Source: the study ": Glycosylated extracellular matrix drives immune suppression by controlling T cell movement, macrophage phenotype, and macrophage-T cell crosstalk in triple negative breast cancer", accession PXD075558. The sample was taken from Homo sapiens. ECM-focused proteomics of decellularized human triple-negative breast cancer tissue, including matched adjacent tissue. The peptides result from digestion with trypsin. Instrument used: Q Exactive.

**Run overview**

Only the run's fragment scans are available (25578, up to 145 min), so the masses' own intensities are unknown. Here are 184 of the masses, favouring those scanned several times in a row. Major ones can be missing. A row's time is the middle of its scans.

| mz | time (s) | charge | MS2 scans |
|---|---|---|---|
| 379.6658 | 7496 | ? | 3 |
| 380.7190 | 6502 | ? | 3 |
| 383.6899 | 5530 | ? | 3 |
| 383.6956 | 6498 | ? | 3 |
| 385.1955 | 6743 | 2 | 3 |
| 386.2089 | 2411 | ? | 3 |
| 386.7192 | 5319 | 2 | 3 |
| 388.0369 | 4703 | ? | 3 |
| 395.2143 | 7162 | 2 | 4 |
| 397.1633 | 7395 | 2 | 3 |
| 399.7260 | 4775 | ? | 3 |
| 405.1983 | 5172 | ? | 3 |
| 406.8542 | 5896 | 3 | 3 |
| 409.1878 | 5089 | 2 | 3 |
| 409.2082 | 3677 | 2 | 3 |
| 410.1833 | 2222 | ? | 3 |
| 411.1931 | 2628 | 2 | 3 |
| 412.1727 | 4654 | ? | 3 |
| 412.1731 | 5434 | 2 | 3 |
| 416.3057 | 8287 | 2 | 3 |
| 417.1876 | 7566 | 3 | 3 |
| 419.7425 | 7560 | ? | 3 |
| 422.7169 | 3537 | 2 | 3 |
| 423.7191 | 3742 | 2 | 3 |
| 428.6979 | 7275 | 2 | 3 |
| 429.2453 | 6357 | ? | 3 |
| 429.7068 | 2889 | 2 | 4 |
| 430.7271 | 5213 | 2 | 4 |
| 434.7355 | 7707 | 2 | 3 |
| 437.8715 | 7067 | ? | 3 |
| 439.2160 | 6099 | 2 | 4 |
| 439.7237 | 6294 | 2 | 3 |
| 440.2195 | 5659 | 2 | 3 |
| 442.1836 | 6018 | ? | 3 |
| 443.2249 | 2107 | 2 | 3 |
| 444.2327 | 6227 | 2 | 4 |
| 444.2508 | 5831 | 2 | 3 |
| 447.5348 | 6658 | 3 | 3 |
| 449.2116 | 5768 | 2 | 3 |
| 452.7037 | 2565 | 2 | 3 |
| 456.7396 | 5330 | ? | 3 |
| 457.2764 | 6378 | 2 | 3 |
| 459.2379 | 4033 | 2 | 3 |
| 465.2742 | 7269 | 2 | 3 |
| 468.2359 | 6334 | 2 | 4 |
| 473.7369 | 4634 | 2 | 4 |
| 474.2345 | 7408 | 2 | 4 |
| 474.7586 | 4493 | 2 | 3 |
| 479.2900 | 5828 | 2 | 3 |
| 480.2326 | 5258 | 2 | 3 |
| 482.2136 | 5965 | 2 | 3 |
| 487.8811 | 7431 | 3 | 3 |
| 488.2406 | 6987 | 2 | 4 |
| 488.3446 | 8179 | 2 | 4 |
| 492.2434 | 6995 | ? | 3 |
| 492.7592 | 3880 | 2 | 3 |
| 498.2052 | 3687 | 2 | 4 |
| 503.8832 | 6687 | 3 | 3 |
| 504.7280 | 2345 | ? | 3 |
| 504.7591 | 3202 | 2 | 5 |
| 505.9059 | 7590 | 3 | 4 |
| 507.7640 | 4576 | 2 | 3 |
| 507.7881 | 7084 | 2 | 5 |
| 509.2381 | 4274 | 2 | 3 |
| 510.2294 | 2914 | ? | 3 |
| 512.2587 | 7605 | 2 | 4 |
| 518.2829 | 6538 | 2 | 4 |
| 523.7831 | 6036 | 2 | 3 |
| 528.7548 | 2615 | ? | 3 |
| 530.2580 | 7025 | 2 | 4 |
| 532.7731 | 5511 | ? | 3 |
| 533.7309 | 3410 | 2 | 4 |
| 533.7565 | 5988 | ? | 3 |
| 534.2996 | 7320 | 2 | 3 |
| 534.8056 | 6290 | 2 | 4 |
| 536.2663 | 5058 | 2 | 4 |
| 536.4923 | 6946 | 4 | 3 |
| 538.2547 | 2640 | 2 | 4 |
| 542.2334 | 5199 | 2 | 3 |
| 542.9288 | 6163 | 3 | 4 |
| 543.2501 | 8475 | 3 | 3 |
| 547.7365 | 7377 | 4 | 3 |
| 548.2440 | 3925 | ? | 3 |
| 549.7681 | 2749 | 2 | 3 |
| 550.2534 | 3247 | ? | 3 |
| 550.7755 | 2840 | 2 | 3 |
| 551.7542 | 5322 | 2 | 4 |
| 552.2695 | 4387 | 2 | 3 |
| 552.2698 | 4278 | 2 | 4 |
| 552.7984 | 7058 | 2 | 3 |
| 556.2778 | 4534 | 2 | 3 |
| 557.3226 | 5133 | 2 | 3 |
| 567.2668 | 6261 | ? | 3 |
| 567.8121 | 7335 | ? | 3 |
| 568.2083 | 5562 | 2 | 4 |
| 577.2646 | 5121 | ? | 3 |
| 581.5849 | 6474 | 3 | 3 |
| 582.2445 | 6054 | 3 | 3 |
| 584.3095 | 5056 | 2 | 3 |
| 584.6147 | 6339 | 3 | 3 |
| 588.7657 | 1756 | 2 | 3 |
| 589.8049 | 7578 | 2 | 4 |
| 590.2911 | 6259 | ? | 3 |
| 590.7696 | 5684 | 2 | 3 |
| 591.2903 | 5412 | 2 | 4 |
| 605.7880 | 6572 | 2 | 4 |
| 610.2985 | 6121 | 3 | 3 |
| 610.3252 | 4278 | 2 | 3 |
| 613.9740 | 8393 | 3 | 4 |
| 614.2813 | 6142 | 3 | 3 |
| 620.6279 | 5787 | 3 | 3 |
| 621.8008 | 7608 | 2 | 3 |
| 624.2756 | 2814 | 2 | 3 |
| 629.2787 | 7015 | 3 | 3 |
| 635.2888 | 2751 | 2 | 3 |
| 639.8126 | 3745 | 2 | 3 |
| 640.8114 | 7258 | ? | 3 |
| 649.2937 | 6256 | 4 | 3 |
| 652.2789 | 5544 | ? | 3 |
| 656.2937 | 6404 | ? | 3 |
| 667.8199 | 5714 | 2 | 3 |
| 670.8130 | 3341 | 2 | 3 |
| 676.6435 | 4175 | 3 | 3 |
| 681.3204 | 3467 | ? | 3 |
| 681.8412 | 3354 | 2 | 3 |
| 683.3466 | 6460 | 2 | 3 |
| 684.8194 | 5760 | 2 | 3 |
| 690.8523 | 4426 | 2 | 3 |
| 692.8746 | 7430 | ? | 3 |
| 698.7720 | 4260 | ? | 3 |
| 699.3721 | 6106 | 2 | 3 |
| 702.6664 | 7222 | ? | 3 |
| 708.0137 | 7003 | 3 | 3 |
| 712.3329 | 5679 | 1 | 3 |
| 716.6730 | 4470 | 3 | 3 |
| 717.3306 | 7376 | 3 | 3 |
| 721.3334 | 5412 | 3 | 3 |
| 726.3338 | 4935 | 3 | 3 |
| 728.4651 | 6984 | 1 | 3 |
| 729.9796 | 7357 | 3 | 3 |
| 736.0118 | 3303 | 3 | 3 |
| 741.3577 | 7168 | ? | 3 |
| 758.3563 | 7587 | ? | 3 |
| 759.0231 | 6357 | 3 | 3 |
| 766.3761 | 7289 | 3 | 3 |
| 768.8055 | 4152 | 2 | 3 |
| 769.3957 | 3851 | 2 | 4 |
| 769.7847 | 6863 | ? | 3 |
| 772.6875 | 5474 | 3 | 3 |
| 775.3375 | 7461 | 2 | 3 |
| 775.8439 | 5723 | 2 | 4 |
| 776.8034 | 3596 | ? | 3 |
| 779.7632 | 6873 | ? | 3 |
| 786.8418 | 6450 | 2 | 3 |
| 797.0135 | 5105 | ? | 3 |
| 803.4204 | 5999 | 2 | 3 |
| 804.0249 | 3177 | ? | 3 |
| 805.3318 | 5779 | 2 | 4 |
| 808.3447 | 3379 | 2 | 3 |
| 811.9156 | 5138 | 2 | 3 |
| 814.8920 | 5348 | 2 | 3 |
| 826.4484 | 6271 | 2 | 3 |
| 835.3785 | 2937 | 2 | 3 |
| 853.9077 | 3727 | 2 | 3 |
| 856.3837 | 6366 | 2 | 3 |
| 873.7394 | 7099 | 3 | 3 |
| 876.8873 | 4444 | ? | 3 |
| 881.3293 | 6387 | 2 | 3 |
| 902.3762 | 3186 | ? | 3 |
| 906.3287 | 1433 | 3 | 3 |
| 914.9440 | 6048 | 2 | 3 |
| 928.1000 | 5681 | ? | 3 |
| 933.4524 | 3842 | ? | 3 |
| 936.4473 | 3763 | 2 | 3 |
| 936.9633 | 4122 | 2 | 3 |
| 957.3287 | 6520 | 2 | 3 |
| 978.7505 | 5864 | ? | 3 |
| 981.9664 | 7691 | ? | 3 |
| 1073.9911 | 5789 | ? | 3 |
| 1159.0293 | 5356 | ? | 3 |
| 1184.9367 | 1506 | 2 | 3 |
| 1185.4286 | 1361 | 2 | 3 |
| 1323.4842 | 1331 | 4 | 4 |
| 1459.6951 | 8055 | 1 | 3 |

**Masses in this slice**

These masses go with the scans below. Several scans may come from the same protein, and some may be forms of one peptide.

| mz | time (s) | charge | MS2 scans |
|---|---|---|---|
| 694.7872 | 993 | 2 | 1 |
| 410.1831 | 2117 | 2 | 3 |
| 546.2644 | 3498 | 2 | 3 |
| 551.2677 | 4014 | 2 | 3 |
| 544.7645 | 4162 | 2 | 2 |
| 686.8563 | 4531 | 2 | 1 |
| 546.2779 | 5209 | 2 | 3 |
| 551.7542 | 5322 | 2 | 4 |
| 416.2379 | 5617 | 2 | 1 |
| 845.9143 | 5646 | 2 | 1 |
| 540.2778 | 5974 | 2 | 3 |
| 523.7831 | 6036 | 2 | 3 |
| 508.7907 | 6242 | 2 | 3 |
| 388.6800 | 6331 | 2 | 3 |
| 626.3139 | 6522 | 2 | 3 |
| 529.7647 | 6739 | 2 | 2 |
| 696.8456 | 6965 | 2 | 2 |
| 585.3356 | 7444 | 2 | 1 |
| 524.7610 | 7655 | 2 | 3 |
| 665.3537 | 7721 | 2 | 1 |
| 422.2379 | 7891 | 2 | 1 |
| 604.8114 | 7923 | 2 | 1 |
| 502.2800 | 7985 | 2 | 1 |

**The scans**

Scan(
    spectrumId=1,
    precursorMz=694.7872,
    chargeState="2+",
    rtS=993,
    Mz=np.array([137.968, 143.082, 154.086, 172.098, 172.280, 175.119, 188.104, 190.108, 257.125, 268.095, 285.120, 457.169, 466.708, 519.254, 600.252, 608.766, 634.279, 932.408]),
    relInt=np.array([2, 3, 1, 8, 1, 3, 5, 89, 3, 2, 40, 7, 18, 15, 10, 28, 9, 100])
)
Best candidate: GDP(ox)GNP(ox)GQDSQER (40%)
Matched peaks: 175.119 -> y(1) | 519.254 -> y(4) | 634.279 -> y(5) | 932.408 -> y(8) | 466.708 -> y(8)^2 | 608.766 -> y(11)^2 | 457.169 -> b(5) | 600.252 -> y(11)-NH3^2 | 268.095 -> b(3)-H2O | 285.120 -> internal P(ox)GN

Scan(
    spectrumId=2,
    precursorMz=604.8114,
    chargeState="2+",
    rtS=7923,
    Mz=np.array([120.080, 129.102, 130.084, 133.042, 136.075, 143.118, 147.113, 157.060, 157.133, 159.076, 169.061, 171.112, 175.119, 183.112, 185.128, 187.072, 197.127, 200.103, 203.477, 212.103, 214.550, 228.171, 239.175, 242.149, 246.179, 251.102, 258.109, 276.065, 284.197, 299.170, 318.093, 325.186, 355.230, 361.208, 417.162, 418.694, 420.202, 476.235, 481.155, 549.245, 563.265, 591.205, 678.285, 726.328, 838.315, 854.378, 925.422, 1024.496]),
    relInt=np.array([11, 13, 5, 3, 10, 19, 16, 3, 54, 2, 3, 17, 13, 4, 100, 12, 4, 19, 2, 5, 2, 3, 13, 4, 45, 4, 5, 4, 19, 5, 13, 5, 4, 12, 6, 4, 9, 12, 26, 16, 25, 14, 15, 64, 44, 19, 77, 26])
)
Best candidate: IAVAQYSDDVK (99%)
Matched peaks: 147.113 -> y(1) | 246.179 -> y(2) | 361.208 -> y(3) | 476.235 -> y(4) | 563.265 -> y(5) | 726.328 -> y(6) | 854.378 -> y(7) | 925.422 -> y(8) | 1024.496 -> y(9) | 185.128 -> b(2) | 284.197 -> b(3) | 355.230 -> b(4) | 129.102 -> y(1)-H2O | 130.084 -> y(1)-NH3 | 228.171 -> y(2)-H2O | 418.694 -> y(7)-H2O^2 | 157.133 -> a(2) | 143.118 -> internal AV-CO | 171.112 -> internal AV | 200.103 -> internal AQ | 242.149 -> internal AVA | 251.102 -> internal YS | 299.170 -> internal VAQ | 318.093 -> internal SDD | 417.162 -> internal SDDV | 481.155 -> internal YSDD | 136.075 -> imm(Y)

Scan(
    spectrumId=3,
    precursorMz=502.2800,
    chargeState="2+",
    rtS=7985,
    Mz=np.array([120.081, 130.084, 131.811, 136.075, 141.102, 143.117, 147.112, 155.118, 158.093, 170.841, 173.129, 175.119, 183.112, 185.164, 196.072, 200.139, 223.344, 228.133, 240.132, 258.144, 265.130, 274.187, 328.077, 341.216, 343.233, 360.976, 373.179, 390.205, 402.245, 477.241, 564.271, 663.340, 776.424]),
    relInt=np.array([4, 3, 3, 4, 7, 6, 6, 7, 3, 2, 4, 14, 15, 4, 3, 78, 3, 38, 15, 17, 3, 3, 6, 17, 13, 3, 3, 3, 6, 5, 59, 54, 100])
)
Best candidate: NILVSSAGSR (99%)
Matched peaks: 175.119 -> y(1) | 390.205 -> y(4) | 477.241 -> y(5) | 564.271 -> y(6) | 663.340 -> y(7) | 776.424 -> y(8) | 228.133 -> b(2) | 341.216 -> b(3) | 158.093 -> y(1)-NH3 | 373.179 -> y(4)-NH3 | 200.139 -> a(2)

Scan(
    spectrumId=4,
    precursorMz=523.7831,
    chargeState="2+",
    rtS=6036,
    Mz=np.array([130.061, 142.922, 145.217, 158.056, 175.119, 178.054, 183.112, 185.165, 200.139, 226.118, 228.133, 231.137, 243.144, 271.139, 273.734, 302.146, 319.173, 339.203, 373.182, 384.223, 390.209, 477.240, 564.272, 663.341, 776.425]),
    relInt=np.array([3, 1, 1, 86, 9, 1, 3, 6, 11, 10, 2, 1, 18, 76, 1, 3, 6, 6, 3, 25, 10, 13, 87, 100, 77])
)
Compared with scan 3, the neutral mass is about 43.01 Da heavier. The peaks in common include that scan's y(1), y(4), y(5), y(6), y(7) and y(8). Shifted by that mass: scan 3's b(2) to 271.139, b(3) to 384.223.
Best candidate: (carb)-NILVSSAGSR (90%)
Matched peaks: 175.119 -> y(1) | 319.173 -> y(3) | 390.209 -> y(4) | 477.240 -> y(5) | 564.272 -> y(6) | 663.341 -> y(7) | 776.425 -> y(8) | 158.056 -> b(1) | 271.139 -> b(2) | 384.223 -> b(3) | 302.146 -> y(3)-NH3 | 373.182 -> y(4)-NH3 | 130.061 -> a(1) | 243.144 -> a(2)

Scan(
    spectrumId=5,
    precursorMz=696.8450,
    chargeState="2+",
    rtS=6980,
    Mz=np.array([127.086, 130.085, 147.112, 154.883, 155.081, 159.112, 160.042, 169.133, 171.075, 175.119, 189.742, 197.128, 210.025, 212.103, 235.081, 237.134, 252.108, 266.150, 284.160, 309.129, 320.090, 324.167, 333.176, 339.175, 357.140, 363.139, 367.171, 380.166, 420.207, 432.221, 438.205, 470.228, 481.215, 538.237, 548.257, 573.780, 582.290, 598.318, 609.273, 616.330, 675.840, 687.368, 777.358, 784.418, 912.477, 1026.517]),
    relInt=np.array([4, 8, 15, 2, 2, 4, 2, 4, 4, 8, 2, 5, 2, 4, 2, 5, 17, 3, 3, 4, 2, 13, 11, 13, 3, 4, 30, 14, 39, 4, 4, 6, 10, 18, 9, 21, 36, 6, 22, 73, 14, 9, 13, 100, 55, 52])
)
Best candidate: (carb)-SVHNGAPAPVSGEK (80%)
Matched peaks: 147.112 -> y(1) | 333.176 -> y(3) | 420.207 -> y(4) | 616.330 -> y(6) | 687.368 -> y(7) | 784.418 -> y(8) | 912.477 -> y(10) | 1026.517 -> y(11) | 582.290 -> y(12)^2 | 367.171 -> b(3) | 481.215 -> b(4) | 538.237 -> b(5) | 609.273 -> b(6) | 777.358 -> b(8) | 130.085 -> y(1)-NH3 | 598.318 -> y(6)-H2O | 573.780 -> y(12)-NH3^2 | 212.103 -> b(2)-H2O | 339.175 -> a(3) | 169.133 -> internal PV-CO | 197.128 -> internal PV | 237.134 -> internal VH | 252.108 -> internal HN | 266.150 -> internal PAP | 284.160 -> internal PVS | 309.129 -> internal HNG | 380.166 -> internal HNGA

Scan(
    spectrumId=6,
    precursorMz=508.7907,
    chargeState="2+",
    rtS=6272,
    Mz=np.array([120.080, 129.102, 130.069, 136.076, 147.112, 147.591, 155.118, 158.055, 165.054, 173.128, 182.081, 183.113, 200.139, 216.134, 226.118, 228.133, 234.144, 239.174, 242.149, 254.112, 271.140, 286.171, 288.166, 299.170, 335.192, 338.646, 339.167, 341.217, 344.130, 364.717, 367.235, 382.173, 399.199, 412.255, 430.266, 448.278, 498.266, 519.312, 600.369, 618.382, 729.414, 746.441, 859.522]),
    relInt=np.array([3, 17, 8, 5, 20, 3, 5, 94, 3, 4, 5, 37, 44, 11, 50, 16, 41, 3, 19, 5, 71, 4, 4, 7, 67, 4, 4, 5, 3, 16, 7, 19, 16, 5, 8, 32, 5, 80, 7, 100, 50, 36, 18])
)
Best candidate: (carb)-NLQVALTSK (85%)
Matched peaks: 147.112 -> y(1) | 234.144 -> y(2) | 335.192 -> y(3) | 448.278 -> y(4) | 519.312 -> y(5) | 618.382 -> y(6) | 746.441 -> y(7) | 859.522 -> y(8) | 430.266 -> y(8)^2 | 158.055 -> b(1) | 271.140 -> b(2) | 399.199 -> b(3) | 498.266 -> b(4) | 129.102 -> y(1)-H2O | 216.134 -> y(2)-H2O | 600.369 -> y(6)-H2O | 729.414 -> y(7)-NH3 | 364.717 -> y(7)-H2O^2 | 254.112 -> b(2)-NH3 | 382.173 -> b(3)-NH3 | 200.139 -> internal QV-CO | 228.133 -> internal QV | 242.149 -> internal LQ | 299.170 -> internal QVA | 341.217 -> internal LQV | 412.255 -> internal LQVA

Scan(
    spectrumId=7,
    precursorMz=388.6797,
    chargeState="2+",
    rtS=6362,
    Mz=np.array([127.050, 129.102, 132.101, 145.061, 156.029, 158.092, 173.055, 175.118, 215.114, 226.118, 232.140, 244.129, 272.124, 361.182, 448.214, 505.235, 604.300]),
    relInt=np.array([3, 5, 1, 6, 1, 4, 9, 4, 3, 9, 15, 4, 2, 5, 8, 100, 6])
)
Best candidate: DGVGSEGR (99%)
Matched peaks: 175.118 -> y(1) | 232.140 -> y(2) | 361.182 -> y(3) | 448.214 -> y(4) | 505.235 -> y(5) | 604.300 -> y(6) | 173.055 -> b(2) | 272.124 -> b(3) | 158.092 -> y(1)-NH3 | 215.114 -> y(2)-NH3 | 145.061 -> a(2) | 244.129 -> a(3)

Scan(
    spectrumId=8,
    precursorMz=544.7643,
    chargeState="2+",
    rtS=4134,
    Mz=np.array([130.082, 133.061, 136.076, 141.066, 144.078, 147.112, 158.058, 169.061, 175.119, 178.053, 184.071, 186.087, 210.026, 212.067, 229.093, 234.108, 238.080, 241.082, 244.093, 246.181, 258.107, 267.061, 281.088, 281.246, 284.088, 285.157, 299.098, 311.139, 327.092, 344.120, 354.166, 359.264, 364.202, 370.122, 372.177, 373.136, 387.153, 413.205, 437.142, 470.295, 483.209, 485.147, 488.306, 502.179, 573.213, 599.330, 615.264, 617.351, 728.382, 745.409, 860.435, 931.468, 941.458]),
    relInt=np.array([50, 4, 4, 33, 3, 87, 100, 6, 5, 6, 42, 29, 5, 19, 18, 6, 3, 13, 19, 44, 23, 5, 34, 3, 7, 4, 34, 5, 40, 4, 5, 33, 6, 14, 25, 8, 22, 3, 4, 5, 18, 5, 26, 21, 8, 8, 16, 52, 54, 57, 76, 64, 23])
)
Best candidate: (carb)-NADQEELVK (85%)
Matched peaks: 147.112 -> y(1) | 246.181 -> y(2) | 359.264 -> y(3) | 488.306 -> y(4) | 617.351 -> y(5) | 745.409 -> y(6) | 860.435 -> y(7) | 931.468 -> y(8) | 158.058 -> b(1) | 229.093 -> b(2) | 344.120 -> b(3) | 470.295 -> y(4)-H2O | 728.382 -> y(6)-NH3 | 364.202 -> y(6)-H2O^2 | 212.067 -> b(2)-NH3 | 327.092 -> b(3)-NH3 | 244.093 -> internal DQ | 258.107 -> internal QE | 354.166 -> internal EEL-H2O | 372.177 -> internal EEL | 373.136 -> internal DQE | 387.153 -> internal QEE | 502.179 -> internal DQEE

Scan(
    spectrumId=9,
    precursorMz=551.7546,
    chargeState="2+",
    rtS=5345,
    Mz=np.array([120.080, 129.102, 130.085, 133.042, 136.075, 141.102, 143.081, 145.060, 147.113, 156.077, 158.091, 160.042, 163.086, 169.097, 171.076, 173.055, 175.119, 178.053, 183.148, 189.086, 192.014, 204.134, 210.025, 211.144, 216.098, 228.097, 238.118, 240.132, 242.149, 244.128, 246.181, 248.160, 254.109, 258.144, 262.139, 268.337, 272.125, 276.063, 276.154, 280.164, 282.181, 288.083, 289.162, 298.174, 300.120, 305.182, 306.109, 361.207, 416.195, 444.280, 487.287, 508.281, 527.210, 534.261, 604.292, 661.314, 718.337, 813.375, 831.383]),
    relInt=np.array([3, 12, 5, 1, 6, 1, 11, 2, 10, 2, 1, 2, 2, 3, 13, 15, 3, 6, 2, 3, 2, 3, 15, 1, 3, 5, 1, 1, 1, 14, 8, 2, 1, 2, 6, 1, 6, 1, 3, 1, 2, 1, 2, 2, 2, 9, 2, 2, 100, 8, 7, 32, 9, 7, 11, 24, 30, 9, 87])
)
Best candidate: DGVP(ox)GGP(ox)GETGK (75%)
Matched peaks: 147.113 -> y(1) | 204.134 -> y(2) | 305.182 -> y(3) | 604.292 -> y(6) | 661.314 -> y(7) | 718.337 -> y(8) | 831.383 -> y(9) | 416.195 -> y(9)^2 | 173.055 -> b(2) | 272.125 -> b(3) | 129.102 -> y(1)-H2O | 130.085 -> y(1)-NH3 | 813.375 -> y(9)-H2O | 145.060 -> a(2) | 244.128 -> a(3) | 143.081 -> internal P(ox)G-CO | 171.076 -> internal P(ox)G | 228.097 -> internal P(ox)GG | 300.120 -> internal P(ox)GE | 527.210 -> internal P(ox)GGP(ox)GE

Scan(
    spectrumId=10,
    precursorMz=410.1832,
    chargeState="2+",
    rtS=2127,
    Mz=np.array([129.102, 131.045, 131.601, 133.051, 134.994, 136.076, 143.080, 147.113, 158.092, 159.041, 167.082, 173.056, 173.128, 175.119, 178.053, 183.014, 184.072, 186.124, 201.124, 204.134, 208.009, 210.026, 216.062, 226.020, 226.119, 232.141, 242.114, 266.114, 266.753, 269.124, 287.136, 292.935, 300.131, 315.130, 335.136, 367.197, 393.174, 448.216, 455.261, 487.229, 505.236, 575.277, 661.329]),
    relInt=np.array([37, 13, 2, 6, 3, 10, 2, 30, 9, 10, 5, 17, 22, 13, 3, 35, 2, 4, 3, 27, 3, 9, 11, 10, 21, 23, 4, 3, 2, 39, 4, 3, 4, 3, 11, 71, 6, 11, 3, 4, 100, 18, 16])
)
Relative to scan 7, this peptide measures about 43.01 Da heavier. The peaks in common include that scan's y(1), y(2), y(4) and y(5). Moved by the same mass: that scan's b(2) to 216.062, b(3) to 315.130.
Best candidate: (carb)-DGVGSEGR (85%)
Matched peaks: 175.119 -> y(1) | 232.141 -> y(2) | 448.216 -> y(4) | 505.236 -> y(5) | 661.329 -> y(7) | 159.041 -> b(1) | 216.062 -> b(2) | 315.130 -> b(3) | 158.092 -> y(1)-NH3 | 487.229 -> y(5)-H2O | 131.045 -> a(1) | 287.136 -> a(3)

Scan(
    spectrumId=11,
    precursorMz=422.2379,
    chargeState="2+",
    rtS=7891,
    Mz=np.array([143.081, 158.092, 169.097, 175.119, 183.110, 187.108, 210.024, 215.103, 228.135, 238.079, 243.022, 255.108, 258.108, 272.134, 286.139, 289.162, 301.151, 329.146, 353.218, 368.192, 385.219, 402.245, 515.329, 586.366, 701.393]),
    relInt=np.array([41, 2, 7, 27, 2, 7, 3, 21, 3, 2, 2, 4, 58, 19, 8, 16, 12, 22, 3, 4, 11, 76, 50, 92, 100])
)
Best candidate: (carb)-VDAILNR (90%)
Matched peaks: 175.119 -> y(1) | 289.162 -> y(2) | 402.245 -> y(3) | 515.329 -> y(4) | 586.366 -> y(5) | 701.393 -> y(6) | 143.081 -> b(1) | 258.108 -> b(2) | 329.146 -> b(3) | 158.092 -> y(1)-NH3 | 272.134 -> y(2)-NH3 | 385.219 -> y(3)-NH3 | 301.151 -> a(3) | 228.135 -> internal LN

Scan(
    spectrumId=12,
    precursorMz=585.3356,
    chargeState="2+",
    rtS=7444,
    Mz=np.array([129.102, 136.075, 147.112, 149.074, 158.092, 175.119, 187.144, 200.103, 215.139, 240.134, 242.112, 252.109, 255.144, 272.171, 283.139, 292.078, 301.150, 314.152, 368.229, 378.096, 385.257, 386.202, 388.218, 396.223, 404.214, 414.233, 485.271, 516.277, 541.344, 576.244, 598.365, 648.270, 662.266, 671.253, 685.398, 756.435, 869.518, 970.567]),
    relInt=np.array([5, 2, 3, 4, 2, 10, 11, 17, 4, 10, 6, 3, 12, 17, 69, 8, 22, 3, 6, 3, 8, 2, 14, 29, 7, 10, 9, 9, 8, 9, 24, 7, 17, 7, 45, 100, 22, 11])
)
Best candidate: (carb)-GVTIASGGVLPR (85%)
Matched peaks: 175.119 -> y(1) | 272.171 -> y(2) | 385.257 -> y(3) | 541.344 -> y(5) | 598.365 -> y(6) | 685.398 -> y(7) | 756.435 -> y(8) | 869.518 -> y(9) | 970.567 -> y(10) | 200.103 -> b(2) | 301.150 -> b(3) | 414.233 -> b(4) | 485.271 -> b(5) | 158.092 -> y(1)-NH3 | 255.144 -> y(2)-NH3 | 368.229 -> y(3)-NH3 | 283.139 -> b(3)-H2O | 396.223 -> b(4)-H2O | 187.144 -> internal TI-CO | 215.139 -> internal TI

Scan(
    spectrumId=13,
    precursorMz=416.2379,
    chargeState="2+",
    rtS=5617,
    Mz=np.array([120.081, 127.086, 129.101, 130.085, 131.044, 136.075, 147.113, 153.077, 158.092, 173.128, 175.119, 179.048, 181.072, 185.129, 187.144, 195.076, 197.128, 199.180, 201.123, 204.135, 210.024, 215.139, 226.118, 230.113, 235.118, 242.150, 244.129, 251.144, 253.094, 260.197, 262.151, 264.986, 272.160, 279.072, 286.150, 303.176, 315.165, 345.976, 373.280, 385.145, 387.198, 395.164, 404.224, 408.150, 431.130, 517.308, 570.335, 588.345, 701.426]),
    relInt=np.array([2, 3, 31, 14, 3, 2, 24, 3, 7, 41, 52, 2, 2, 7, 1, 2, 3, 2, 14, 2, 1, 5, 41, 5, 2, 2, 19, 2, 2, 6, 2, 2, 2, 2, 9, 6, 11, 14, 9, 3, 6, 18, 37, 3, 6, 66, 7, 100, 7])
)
Best candidate: (carb)-SLALAASR (40%) or (carb)-SLAALASR (35%)
The order of two neighbouring residues is in doubt.
Matched peaks for the leading candidate: 175.119 -> y(1) | 262.151 -> y(2) | 404.224 -> y(4) | 517.308 -> y(5) | 588.345 -> y(6) | 701.426 -> y(7) | 131.044 -> b(1) | 244.129 -> b(2) | 315.165 -> b(3) | 158.092 -> y(1)-NH3 | 387.198 -> y(4)-NH3 | 226.118 -> b(2)-H2O | 185.129 -> internal LA | 230.113 -> internal AAS

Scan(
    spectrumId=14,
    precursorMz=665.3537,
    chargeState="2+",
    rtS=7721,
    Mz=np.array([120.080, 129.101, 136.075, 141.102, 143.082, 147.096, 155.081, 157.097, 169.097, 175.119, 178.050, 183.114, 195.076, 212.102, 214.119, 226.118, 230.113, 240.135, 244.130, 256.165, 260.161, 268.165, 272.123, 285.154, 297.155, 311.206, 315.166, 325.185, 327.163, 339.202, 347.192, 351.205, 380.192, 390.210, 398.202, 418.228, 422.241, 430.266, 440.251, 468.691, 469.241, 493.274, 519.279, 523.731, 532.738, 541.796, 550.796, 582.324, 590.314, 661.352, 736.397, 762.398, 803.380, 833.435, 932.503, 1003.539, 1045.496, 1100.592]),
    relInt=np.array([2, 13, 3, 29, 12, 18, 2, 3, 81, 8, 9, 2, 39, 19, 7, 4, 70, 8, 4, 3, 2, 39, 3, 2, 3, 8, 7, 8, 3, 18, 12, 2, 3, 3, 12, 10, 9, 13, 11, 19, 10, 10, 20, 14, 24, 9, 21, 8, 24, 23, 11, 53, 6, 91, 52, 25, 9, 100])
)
Best candidate: TQPAVATAATAAEK (99%)
Matched peaks: 347.192 -> y(3) | 418.228 -> y(4) | 519.279 -> y(5) | 590.314 -> y(6) | 661.352 -> y(7) | 762.398 -> y(8) | 833.435 -> y(9) | 932.503 -> y(10) | 1003.539 -> y(11) | 1100.592 -> y(12) | 550.796 -> y(12)^2 | 230.113 -> b(2) | 327.163 -> b(3) | 398.202 -> b(4) | 129.101 -> y(1)-H2O | 541.796 -> y(12)-H2O^2 | 212.102 -> b(2)-H2O | 380.192 -> b(4)-H2O | 141.102 -> internal PA-CO | 143.082 -> internal AA | 169.097 -> internal PA | 226.118 -> internal QP | 244.130 -> internal ATA | 268.165 -> internal PAV | 272.123 -> internal AAE | 297.155 -> internal QPA | 315.166 -> internal ATAA | 339.202 -> internal PAVA | 440.251 -> internal PAVAT

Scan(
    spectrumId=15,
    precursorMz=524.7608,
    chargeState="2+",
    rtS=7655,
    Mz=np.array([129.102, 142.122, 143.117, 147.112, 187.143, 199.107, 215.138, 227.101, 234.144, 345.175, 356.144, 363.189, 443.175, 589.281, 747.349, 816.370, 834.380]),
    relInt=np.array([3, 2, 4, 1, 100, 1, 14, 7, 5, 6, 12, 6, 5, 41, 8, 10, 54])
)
Best candidate: TLSGTPEESK (99%)
Matched peaks: 147.112 -> y(1) | 234.144 -> y(2) | 363.189 -> y(3) | 589.281 -> y(5) | 747.349 -> y(7) | 834.380 -> y(8) | 215.138 -> b(2) | 129.102 -> y(1)-H2O | 345.175 -> y(3)-H2O | 816.370 -> y(8)-H2O | 187.143 -> a(2) | 199.107 -> internal TP | 227.101 -> internal PE | 356.144 -> internal PEE | 443.175 -> internal PEES

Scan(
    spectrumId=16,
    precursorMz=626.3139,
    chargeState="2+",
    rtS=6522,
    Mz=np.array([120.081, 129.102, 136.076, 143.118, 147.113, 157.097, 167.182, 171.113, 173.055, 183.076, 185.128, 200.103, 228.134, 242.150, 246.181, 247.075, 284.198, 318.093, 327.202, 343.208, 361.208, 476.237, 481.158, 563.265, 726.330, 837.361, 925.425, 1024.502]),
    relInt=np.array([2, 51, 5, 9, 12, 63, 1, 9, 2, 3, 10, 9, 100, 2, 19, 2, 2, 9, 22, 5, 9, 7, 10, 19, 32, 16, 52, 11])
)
Compared with scan 2, this peptide measures about 43.00 Da heavier. Recurring here: scan 2's y(1), y(2), y(3), y(4), y(5), y(6), y(8) and y(9). Shifted by that mass: that scan's b(2) to 228.134, b(3) to 327.202.
Best candidate: (carb)-IAVAQYSDDVK (90%)
Matched peaks: 147.113 -> y(1) | 246.181 -> y(2) | 361.208 -> y(3) | 476.237 -> y(4) | 563.265 -> y(5) | 726.330 -> y(6) | 925.425 -> y(8) | 1024.502 -> y(9) | 157.097 -> b(1) | 228.134 -> b(2) | 327.202 -> b(3) | 837.361 -> y(7)-NH3 | 129.102 -> a(1) | 143.118 -> internal AV-CO | 171.113 -> internal AV | 200.103 -> internal AQ | 242.150 -> internal AVA | 318.093 -> internal SDD | 481.158 -> internal YSDD | 136.076 -> imm(Y)

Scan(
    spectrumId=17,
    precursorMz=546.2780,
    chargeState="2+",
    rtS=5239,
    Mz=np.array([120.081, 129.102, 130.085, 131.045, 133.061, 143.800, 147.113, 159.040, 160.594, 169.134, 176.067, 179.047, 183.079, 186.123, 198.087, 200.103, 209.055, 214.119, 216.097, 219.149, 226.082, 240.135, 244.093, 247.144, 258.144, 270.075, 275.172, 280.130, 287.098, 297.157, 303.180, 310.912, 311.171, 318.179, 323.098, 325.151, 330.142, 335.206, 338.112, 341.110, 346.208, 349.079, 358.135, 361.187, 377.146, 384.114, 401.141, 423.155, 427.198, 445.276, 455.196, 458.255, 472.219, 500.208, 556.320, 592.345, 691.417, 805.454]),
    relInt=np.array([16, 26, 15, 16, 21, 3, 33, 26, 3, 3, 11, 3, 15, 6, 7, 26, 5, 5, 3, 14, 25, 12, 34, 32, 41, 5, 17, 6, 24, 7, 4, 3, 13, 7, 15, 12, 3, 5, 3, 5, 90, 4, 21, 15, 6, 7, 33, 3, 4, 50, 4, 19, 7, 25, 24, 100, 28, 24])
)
Best candidate: (carb)-DQNVFVAQK (90%)
Matched peaks: 147.113 -> y(1) | 275.172 -> y(2) | 346.208 -> y(3) | 445.276 -> y(4) | 592.345 -> y(5) | 691.417 -> y(6) | 805.454 -> y(7) | 159.040 -> b(1) | 287.098 -> b(2) | 401.141 -> b(3) | 500.208 -> b(4) | 129.102 -> y(1)-H2O | 130.085 -> y(1)-NH3 | 258.144 -> y(2)-NH3 | 270.075 -> b(2)-NH3 | 384.114 -> b(3)-NH3 | 131.045 -> a(1) | 186.123 -> internal NV-CO | 200.103 -> internal AQ | 214.119 -> internal NV | 219.149 -> internal VF-CO | 247.144 -> internal VF | 318.179 -> internal FVA | 361.187 -> internal NVF | 120.081 -> imm(F)

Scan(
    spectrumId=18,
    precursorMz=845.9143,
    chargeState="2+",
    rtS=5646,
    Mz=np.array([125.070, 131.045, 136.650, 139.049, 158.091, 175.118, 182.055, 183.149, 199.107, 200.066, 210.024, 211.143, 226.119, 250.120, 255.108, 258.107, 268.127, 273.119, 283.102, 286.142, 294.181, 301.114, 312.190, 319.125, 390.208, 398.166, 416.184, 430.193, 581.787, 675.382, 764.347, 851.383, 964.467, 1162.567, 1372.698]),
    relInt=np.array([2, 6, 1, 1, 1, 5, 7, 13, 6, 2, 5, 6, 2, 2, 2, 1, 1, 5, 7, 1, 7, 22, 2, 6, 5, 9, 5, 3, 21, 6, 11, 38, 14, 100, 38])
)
Best candidate: (carb)-SSTPLPTISSSAENTR (90%)
Matched peaks: 175.118 -> y(1) | 390.208 -> y(3) | 764.347 -> y(7) | 851.383 -> y(8) | 964.467 -> y(9) | 1162.567 -> y(11) | 581.787 -> y(11)^2 | 1372.698 -> y(13) | 131.045 -> b(1) | 319.125 -> b(3) | 158.091 -> y(1)-NH3 | 200.066 -> b(2)-H2O | 301.114 -> b(3)-H2O | 398.166 -> b(4)-H2O | 183.149 -> internal PL-CO | 199.107 -> internal TP | 211.143 -> internal PL | 294.181 -> internal TPL-H2O | 312.190 -> internal TPL

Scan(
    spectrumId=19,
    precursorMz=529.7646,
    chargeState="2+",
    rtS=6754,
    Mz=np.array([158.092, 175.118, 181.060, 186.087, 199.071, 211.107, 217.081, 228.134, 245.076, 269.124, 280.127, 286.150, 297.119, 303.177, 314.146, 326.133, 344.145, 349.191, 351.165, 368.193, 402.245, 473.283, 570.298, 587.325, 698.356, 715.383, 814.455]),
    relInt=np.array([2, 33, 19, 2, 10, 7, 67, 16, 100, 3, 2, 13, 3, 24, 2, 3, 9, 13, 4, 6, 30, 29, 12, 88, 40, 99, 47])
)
Best candidate: DEVQNAVQR (99%)
Matched peaks: 175.118 -> y(1) | 303.177 -> y(2) | 402.245 -> y(3) | 473.283 -> y(4) | 587.325 -> y(5) | 715.383 -> y(6) | 814.455 -> y(7) | 245.076 -> b(2) | 344.145 -> b(3) | 158.092 -> y(1)-NH3 | 286.150 -> y(2)-NH3 | 570.298 -> y(5)-NH3 | 698.356 -> y(6)-NH3 | 326.133 -> b(3)-H2O | 217.081 -> a(2) | 186.087 -> internal NA | 228.134 -> internal VQ | 314.146 -> internal QNA

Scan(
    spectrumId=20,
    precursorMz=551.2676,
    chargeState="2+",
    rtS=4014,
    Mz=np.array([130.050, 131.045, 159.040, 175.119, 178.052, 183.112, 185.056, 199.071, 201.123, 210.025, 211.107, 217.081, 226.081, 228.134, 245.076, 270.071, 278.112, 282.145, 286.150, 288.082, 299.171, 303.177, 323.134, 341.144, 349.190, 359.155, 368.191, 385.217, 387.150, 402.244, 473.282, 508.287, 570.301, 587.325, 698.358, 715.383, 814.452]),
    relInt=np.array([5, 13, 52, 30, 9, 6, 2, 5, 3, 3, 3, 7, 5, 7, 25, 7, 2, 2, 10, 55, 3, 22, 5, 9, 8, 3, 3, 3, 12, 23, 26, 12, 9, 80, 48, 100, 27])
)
Relative to scan 19, the neutral mass is about 43.01 Da heavier. Shared peaks include that scan's y(1), y(2), y(3), y(4), y(5), y(6) and y(7). Shifted by that mass: scan 19's b(2) to 288.082, b(3) to 387.150.
Best candidate: (carb)-DEVQNAVQR (90%)
Matched peaks: 175.119 -> y(1) | 303.177 -> y(2) | 402.244 -> y(3) | 473.282 -> y(4) | 587.325 -> y(5) | 715.383 -> y(6) | 814.452 -> y(7) | 159.040 -> b(1) | 288.082 -> b(2) | 387.150 -> b(3) | 286.150 -> y(2)-NH3 | 385.217 -> y(3)-NH3 | 570.301 -> y(5)-NH3 | 698.358 -> y(6)-NH3 | 270.071 -> b(2)-H2O | 131.045 -> a(1) | 359.155 -> a(3) | 228.134 -> internal VQ | 299.171 -> internal AVQ

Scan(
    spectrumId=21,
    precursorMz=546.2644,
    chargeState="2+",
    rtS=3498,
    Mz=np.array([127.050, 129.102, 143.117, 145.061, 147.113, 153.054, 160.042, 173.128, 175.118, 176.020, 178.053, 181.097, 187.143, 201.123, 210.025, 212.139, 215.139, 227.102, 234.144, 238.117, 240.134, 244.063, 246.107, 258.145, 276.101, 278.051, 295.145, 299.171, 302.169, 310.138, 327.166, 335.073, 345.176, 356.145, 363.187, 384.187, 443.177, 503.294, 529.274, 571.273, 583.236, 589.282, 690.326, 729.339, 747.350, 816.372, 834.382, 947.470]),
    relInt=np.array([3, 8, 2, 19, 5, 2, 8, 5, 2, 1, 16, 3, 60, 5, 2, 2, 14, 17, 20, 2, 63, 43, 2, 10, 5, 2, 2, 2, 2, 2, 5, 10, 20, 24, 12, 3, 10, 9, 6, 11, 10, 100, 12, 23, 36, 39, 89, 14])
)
Relative to scan 15, this peptide measures about 43.01 Da heavier. The peaks in common include scan 15's y(1), y(2), y(3), y(5), y(7) and y(8). Shifted by that mass: scan 15's b(2) to 258.145.
Best candidate: (carb)-TLSGTPEESK (90%)
Matched peaks: 147.113 -> y(1) | 234.144 -> y(2) | 363.187 -> y(3) | 589.282 -> y(5) | 295.145 -> y(5)^2 | 690.326 -> y(6) | 747.350 -> y(7) | 834.382 -> y(8) | 947.470 -> y(9) | 145.061 -> b(1) | 258.145 -> b(2) | 345.176 -> b(3) | 729.339 -> b(7) | 129.102 -> y(1)-H2O | 571.273 -> y(5)-H2O | 816.372 -> y(8)-H2O | 240.134 -> b(2)-H2O | 327.166 -> b(3)-H2O | 384.187 -> b(4)-H2O | 173.128 -> internal LS-CO | 201.123 -> internal LS | 227.102 -> internal PE | 246.107 -> internal SGT | 356.145 -> internal PEE | 443.177 -> internal PEES

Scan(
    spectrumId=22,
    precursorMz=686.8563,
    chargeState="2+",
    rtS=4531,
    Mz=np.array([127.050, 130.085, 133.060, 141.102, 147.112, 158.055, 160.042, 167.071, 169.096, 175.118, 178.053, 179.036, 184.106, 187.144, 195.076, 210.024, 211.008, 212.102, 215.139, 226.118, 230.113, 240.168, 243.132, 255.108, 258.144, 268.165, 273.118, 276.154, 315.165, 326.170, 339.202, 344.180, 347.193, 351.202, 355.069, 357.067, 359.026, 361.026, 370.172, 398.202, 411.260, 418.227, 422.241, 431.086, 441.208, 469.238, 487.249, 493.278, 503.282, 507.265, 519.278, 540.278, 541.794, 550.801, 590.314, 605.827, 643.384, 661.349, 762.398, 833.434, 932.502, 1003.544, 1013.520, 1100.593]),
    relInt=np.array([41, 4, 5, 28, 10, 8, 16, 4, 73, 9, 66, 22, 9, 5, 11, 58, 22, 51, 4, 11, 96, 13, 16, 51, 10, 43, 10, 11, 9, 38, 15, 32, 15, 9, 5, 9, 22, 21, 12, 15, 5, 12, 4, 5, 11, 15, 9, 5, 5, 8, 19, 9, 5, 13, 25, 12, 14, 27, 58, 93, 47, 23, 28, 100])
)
Against scan 14, this peptide measures about 43.01 Da heavier. Recurring here: that scan's y(6), y(7), y(8), y(9), y(10), y(11), y(12) and y(12)^2. Moved by the same mass: that scan's b(2) to 273.118, b(3) to 370.172, b(4) to 441.208.
Best candidate: (carb)-TQPAVATAATAAEK (90%)
Matched peaks: 147.112 -> y(1) | 276.154 -> y(2) | 347.193 -> y(3) | 418.227 -> y(4) | 519.278 -> y(5) | 590.314 -> y(6) | 661.349 -> y(7) | 762.398 -> y(8) | 833.434 -> y(9) | 932.502 -> y(10) | 1003.544 -> y(11) | 1100.593 -> y(12) | 550.801 -> y(12)^2 | 273.118 -> b(2) | 370.172 -> b(3) | 441.208 -> b(4) | 540.278 -> b(5) | 130.085 -> y(1)-NH3 | 258.144 -> y(2)-H2O | 541.794 -> y(12)-H2O^2 | 605.827 -> y(13)-H2O^2 | 255.108 -> b(2)-H2O | 268.165 -> internal PAV | 315.165 -> internal ATAA | 339.202 -> internal PAVA

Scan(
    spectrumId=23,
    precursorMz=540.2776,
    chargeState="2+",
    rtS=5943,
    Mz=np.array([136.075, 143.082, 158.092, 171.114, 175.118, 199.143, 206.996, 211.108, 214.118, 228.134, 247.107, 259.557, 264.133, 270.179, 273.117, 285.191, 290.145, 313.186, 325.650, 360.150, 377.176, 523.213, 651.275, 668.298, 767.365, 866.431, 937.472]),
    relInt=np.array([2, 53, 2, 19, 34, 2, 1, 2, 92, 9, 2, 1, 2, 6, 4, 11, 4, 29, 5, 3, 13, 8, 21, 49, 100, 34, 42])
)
Best candidate: (carb)-VAVVQYSDR (85%)
Matched peaks: 175.118 -> y(1) | 290.145 -> y(2) | 377.176 -> y(3) | 668.298 -> y(5) | 767.365 -> y(6) | 866.431 -> y(7) | 937.472 -> y(8) | 143.082 -> b(1) | 214.118 -> b(2) | 313.186 -> b(3) | 158.092 -> y(1)-NH3 | 273.117 -> y(2)-NH3 | 360.150 -> y(3)-NH3 | 523.213 -> y(4)-NH3 | 651.275 -> y(5)-NH3 | 325.650 -> y(5)-H2O^2 | 285.191 -> a(3) | 171.114 -> internal AV | 199.143 -> internal VV | 228.134 -> internal VQ | 270.179 -> internal AVV | 136.075 -> imm(Y)

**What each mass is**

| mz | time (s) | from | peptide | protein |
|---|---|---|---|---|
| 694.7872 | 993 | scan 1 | GDP(ox)GNP(ox)GQDSQER (only a guess) | COL6A3, if the peptide is right |
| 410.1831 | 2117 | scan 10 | (carb)-DGVGSEGR | COL6A3 |
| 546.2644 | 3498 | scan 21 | (carb)-TLSGTPEESK | a variant or close relative of COL6A3 |
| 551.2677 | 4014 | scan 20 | (carb)-DEVQNAVQR | COL6A3 |
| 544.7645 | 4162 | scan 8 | (carb)-NADQEELVK | COL6A3 |
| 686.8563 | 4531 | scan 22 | (carb)-TQPAVATAATAAEK | MECP2 |
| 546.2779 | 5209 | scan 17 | (carb)-DQNVFVAQK | COL6A3 |
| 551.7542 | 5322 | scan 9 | DGVP(ox)GGP(ox)GETGK (uncertain) | COL6A3, if the peptide is right |
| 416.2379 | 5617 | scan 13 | (carb)-SLALAASR (only a guess) | - |
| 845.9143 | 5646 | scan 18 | (carb)-SSTPLPTISSSAENTR | TMPO |
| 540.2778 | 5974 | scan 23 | (carb)-VAVVQYSDR | COL6A3 |
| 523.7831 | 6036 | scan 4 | (carb)-NILVSSAGSR | COL6A3 |
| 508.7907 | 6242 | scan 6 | (carb)-NLQVALTSK | COL6A3 |
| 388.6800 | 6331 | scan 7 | DGVGSEGR | COL6A3 |
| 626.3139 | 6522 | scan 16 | (carb)-IAVAQYSDDVK | COL6A3 |
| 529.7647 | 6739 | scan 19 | DEVQNAVQR | COL6A3 |
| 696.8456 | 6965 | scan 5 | (carb)-SVHNGAPAPVSGEK (uncertain) | COL6A3, if the peptide is right |
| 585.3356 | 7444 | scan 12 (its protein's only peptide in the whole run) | (carb)-GVTIASGGVLPR | MACROH2A2 (rests on one peptide) |
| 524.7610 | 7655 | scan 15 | TLSGTPEESK | a variant or close relative of COL6A3 |
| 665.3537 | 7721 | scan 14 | TQPAVATAATAAEK | MECP2 |
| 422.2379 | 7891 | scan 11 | (carb)-VDAILNR | COL6A3 |
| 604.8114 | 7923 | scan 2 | IAVAQYSDDVK | COL6A3 |
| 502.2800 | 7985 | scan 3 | NILVSSAGSR | COL6A3 |

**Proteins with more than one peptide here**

- Scans 2, 3, 4, 6, 7, 8, 10, 11, 15, 16, 17, 19, 20, 21 and 23: 10 peptides of Collagen alpha-3(VI) chain (COL6A3, P12111) or of its close relatives. Scans 1, 5 and 9 may belong here too.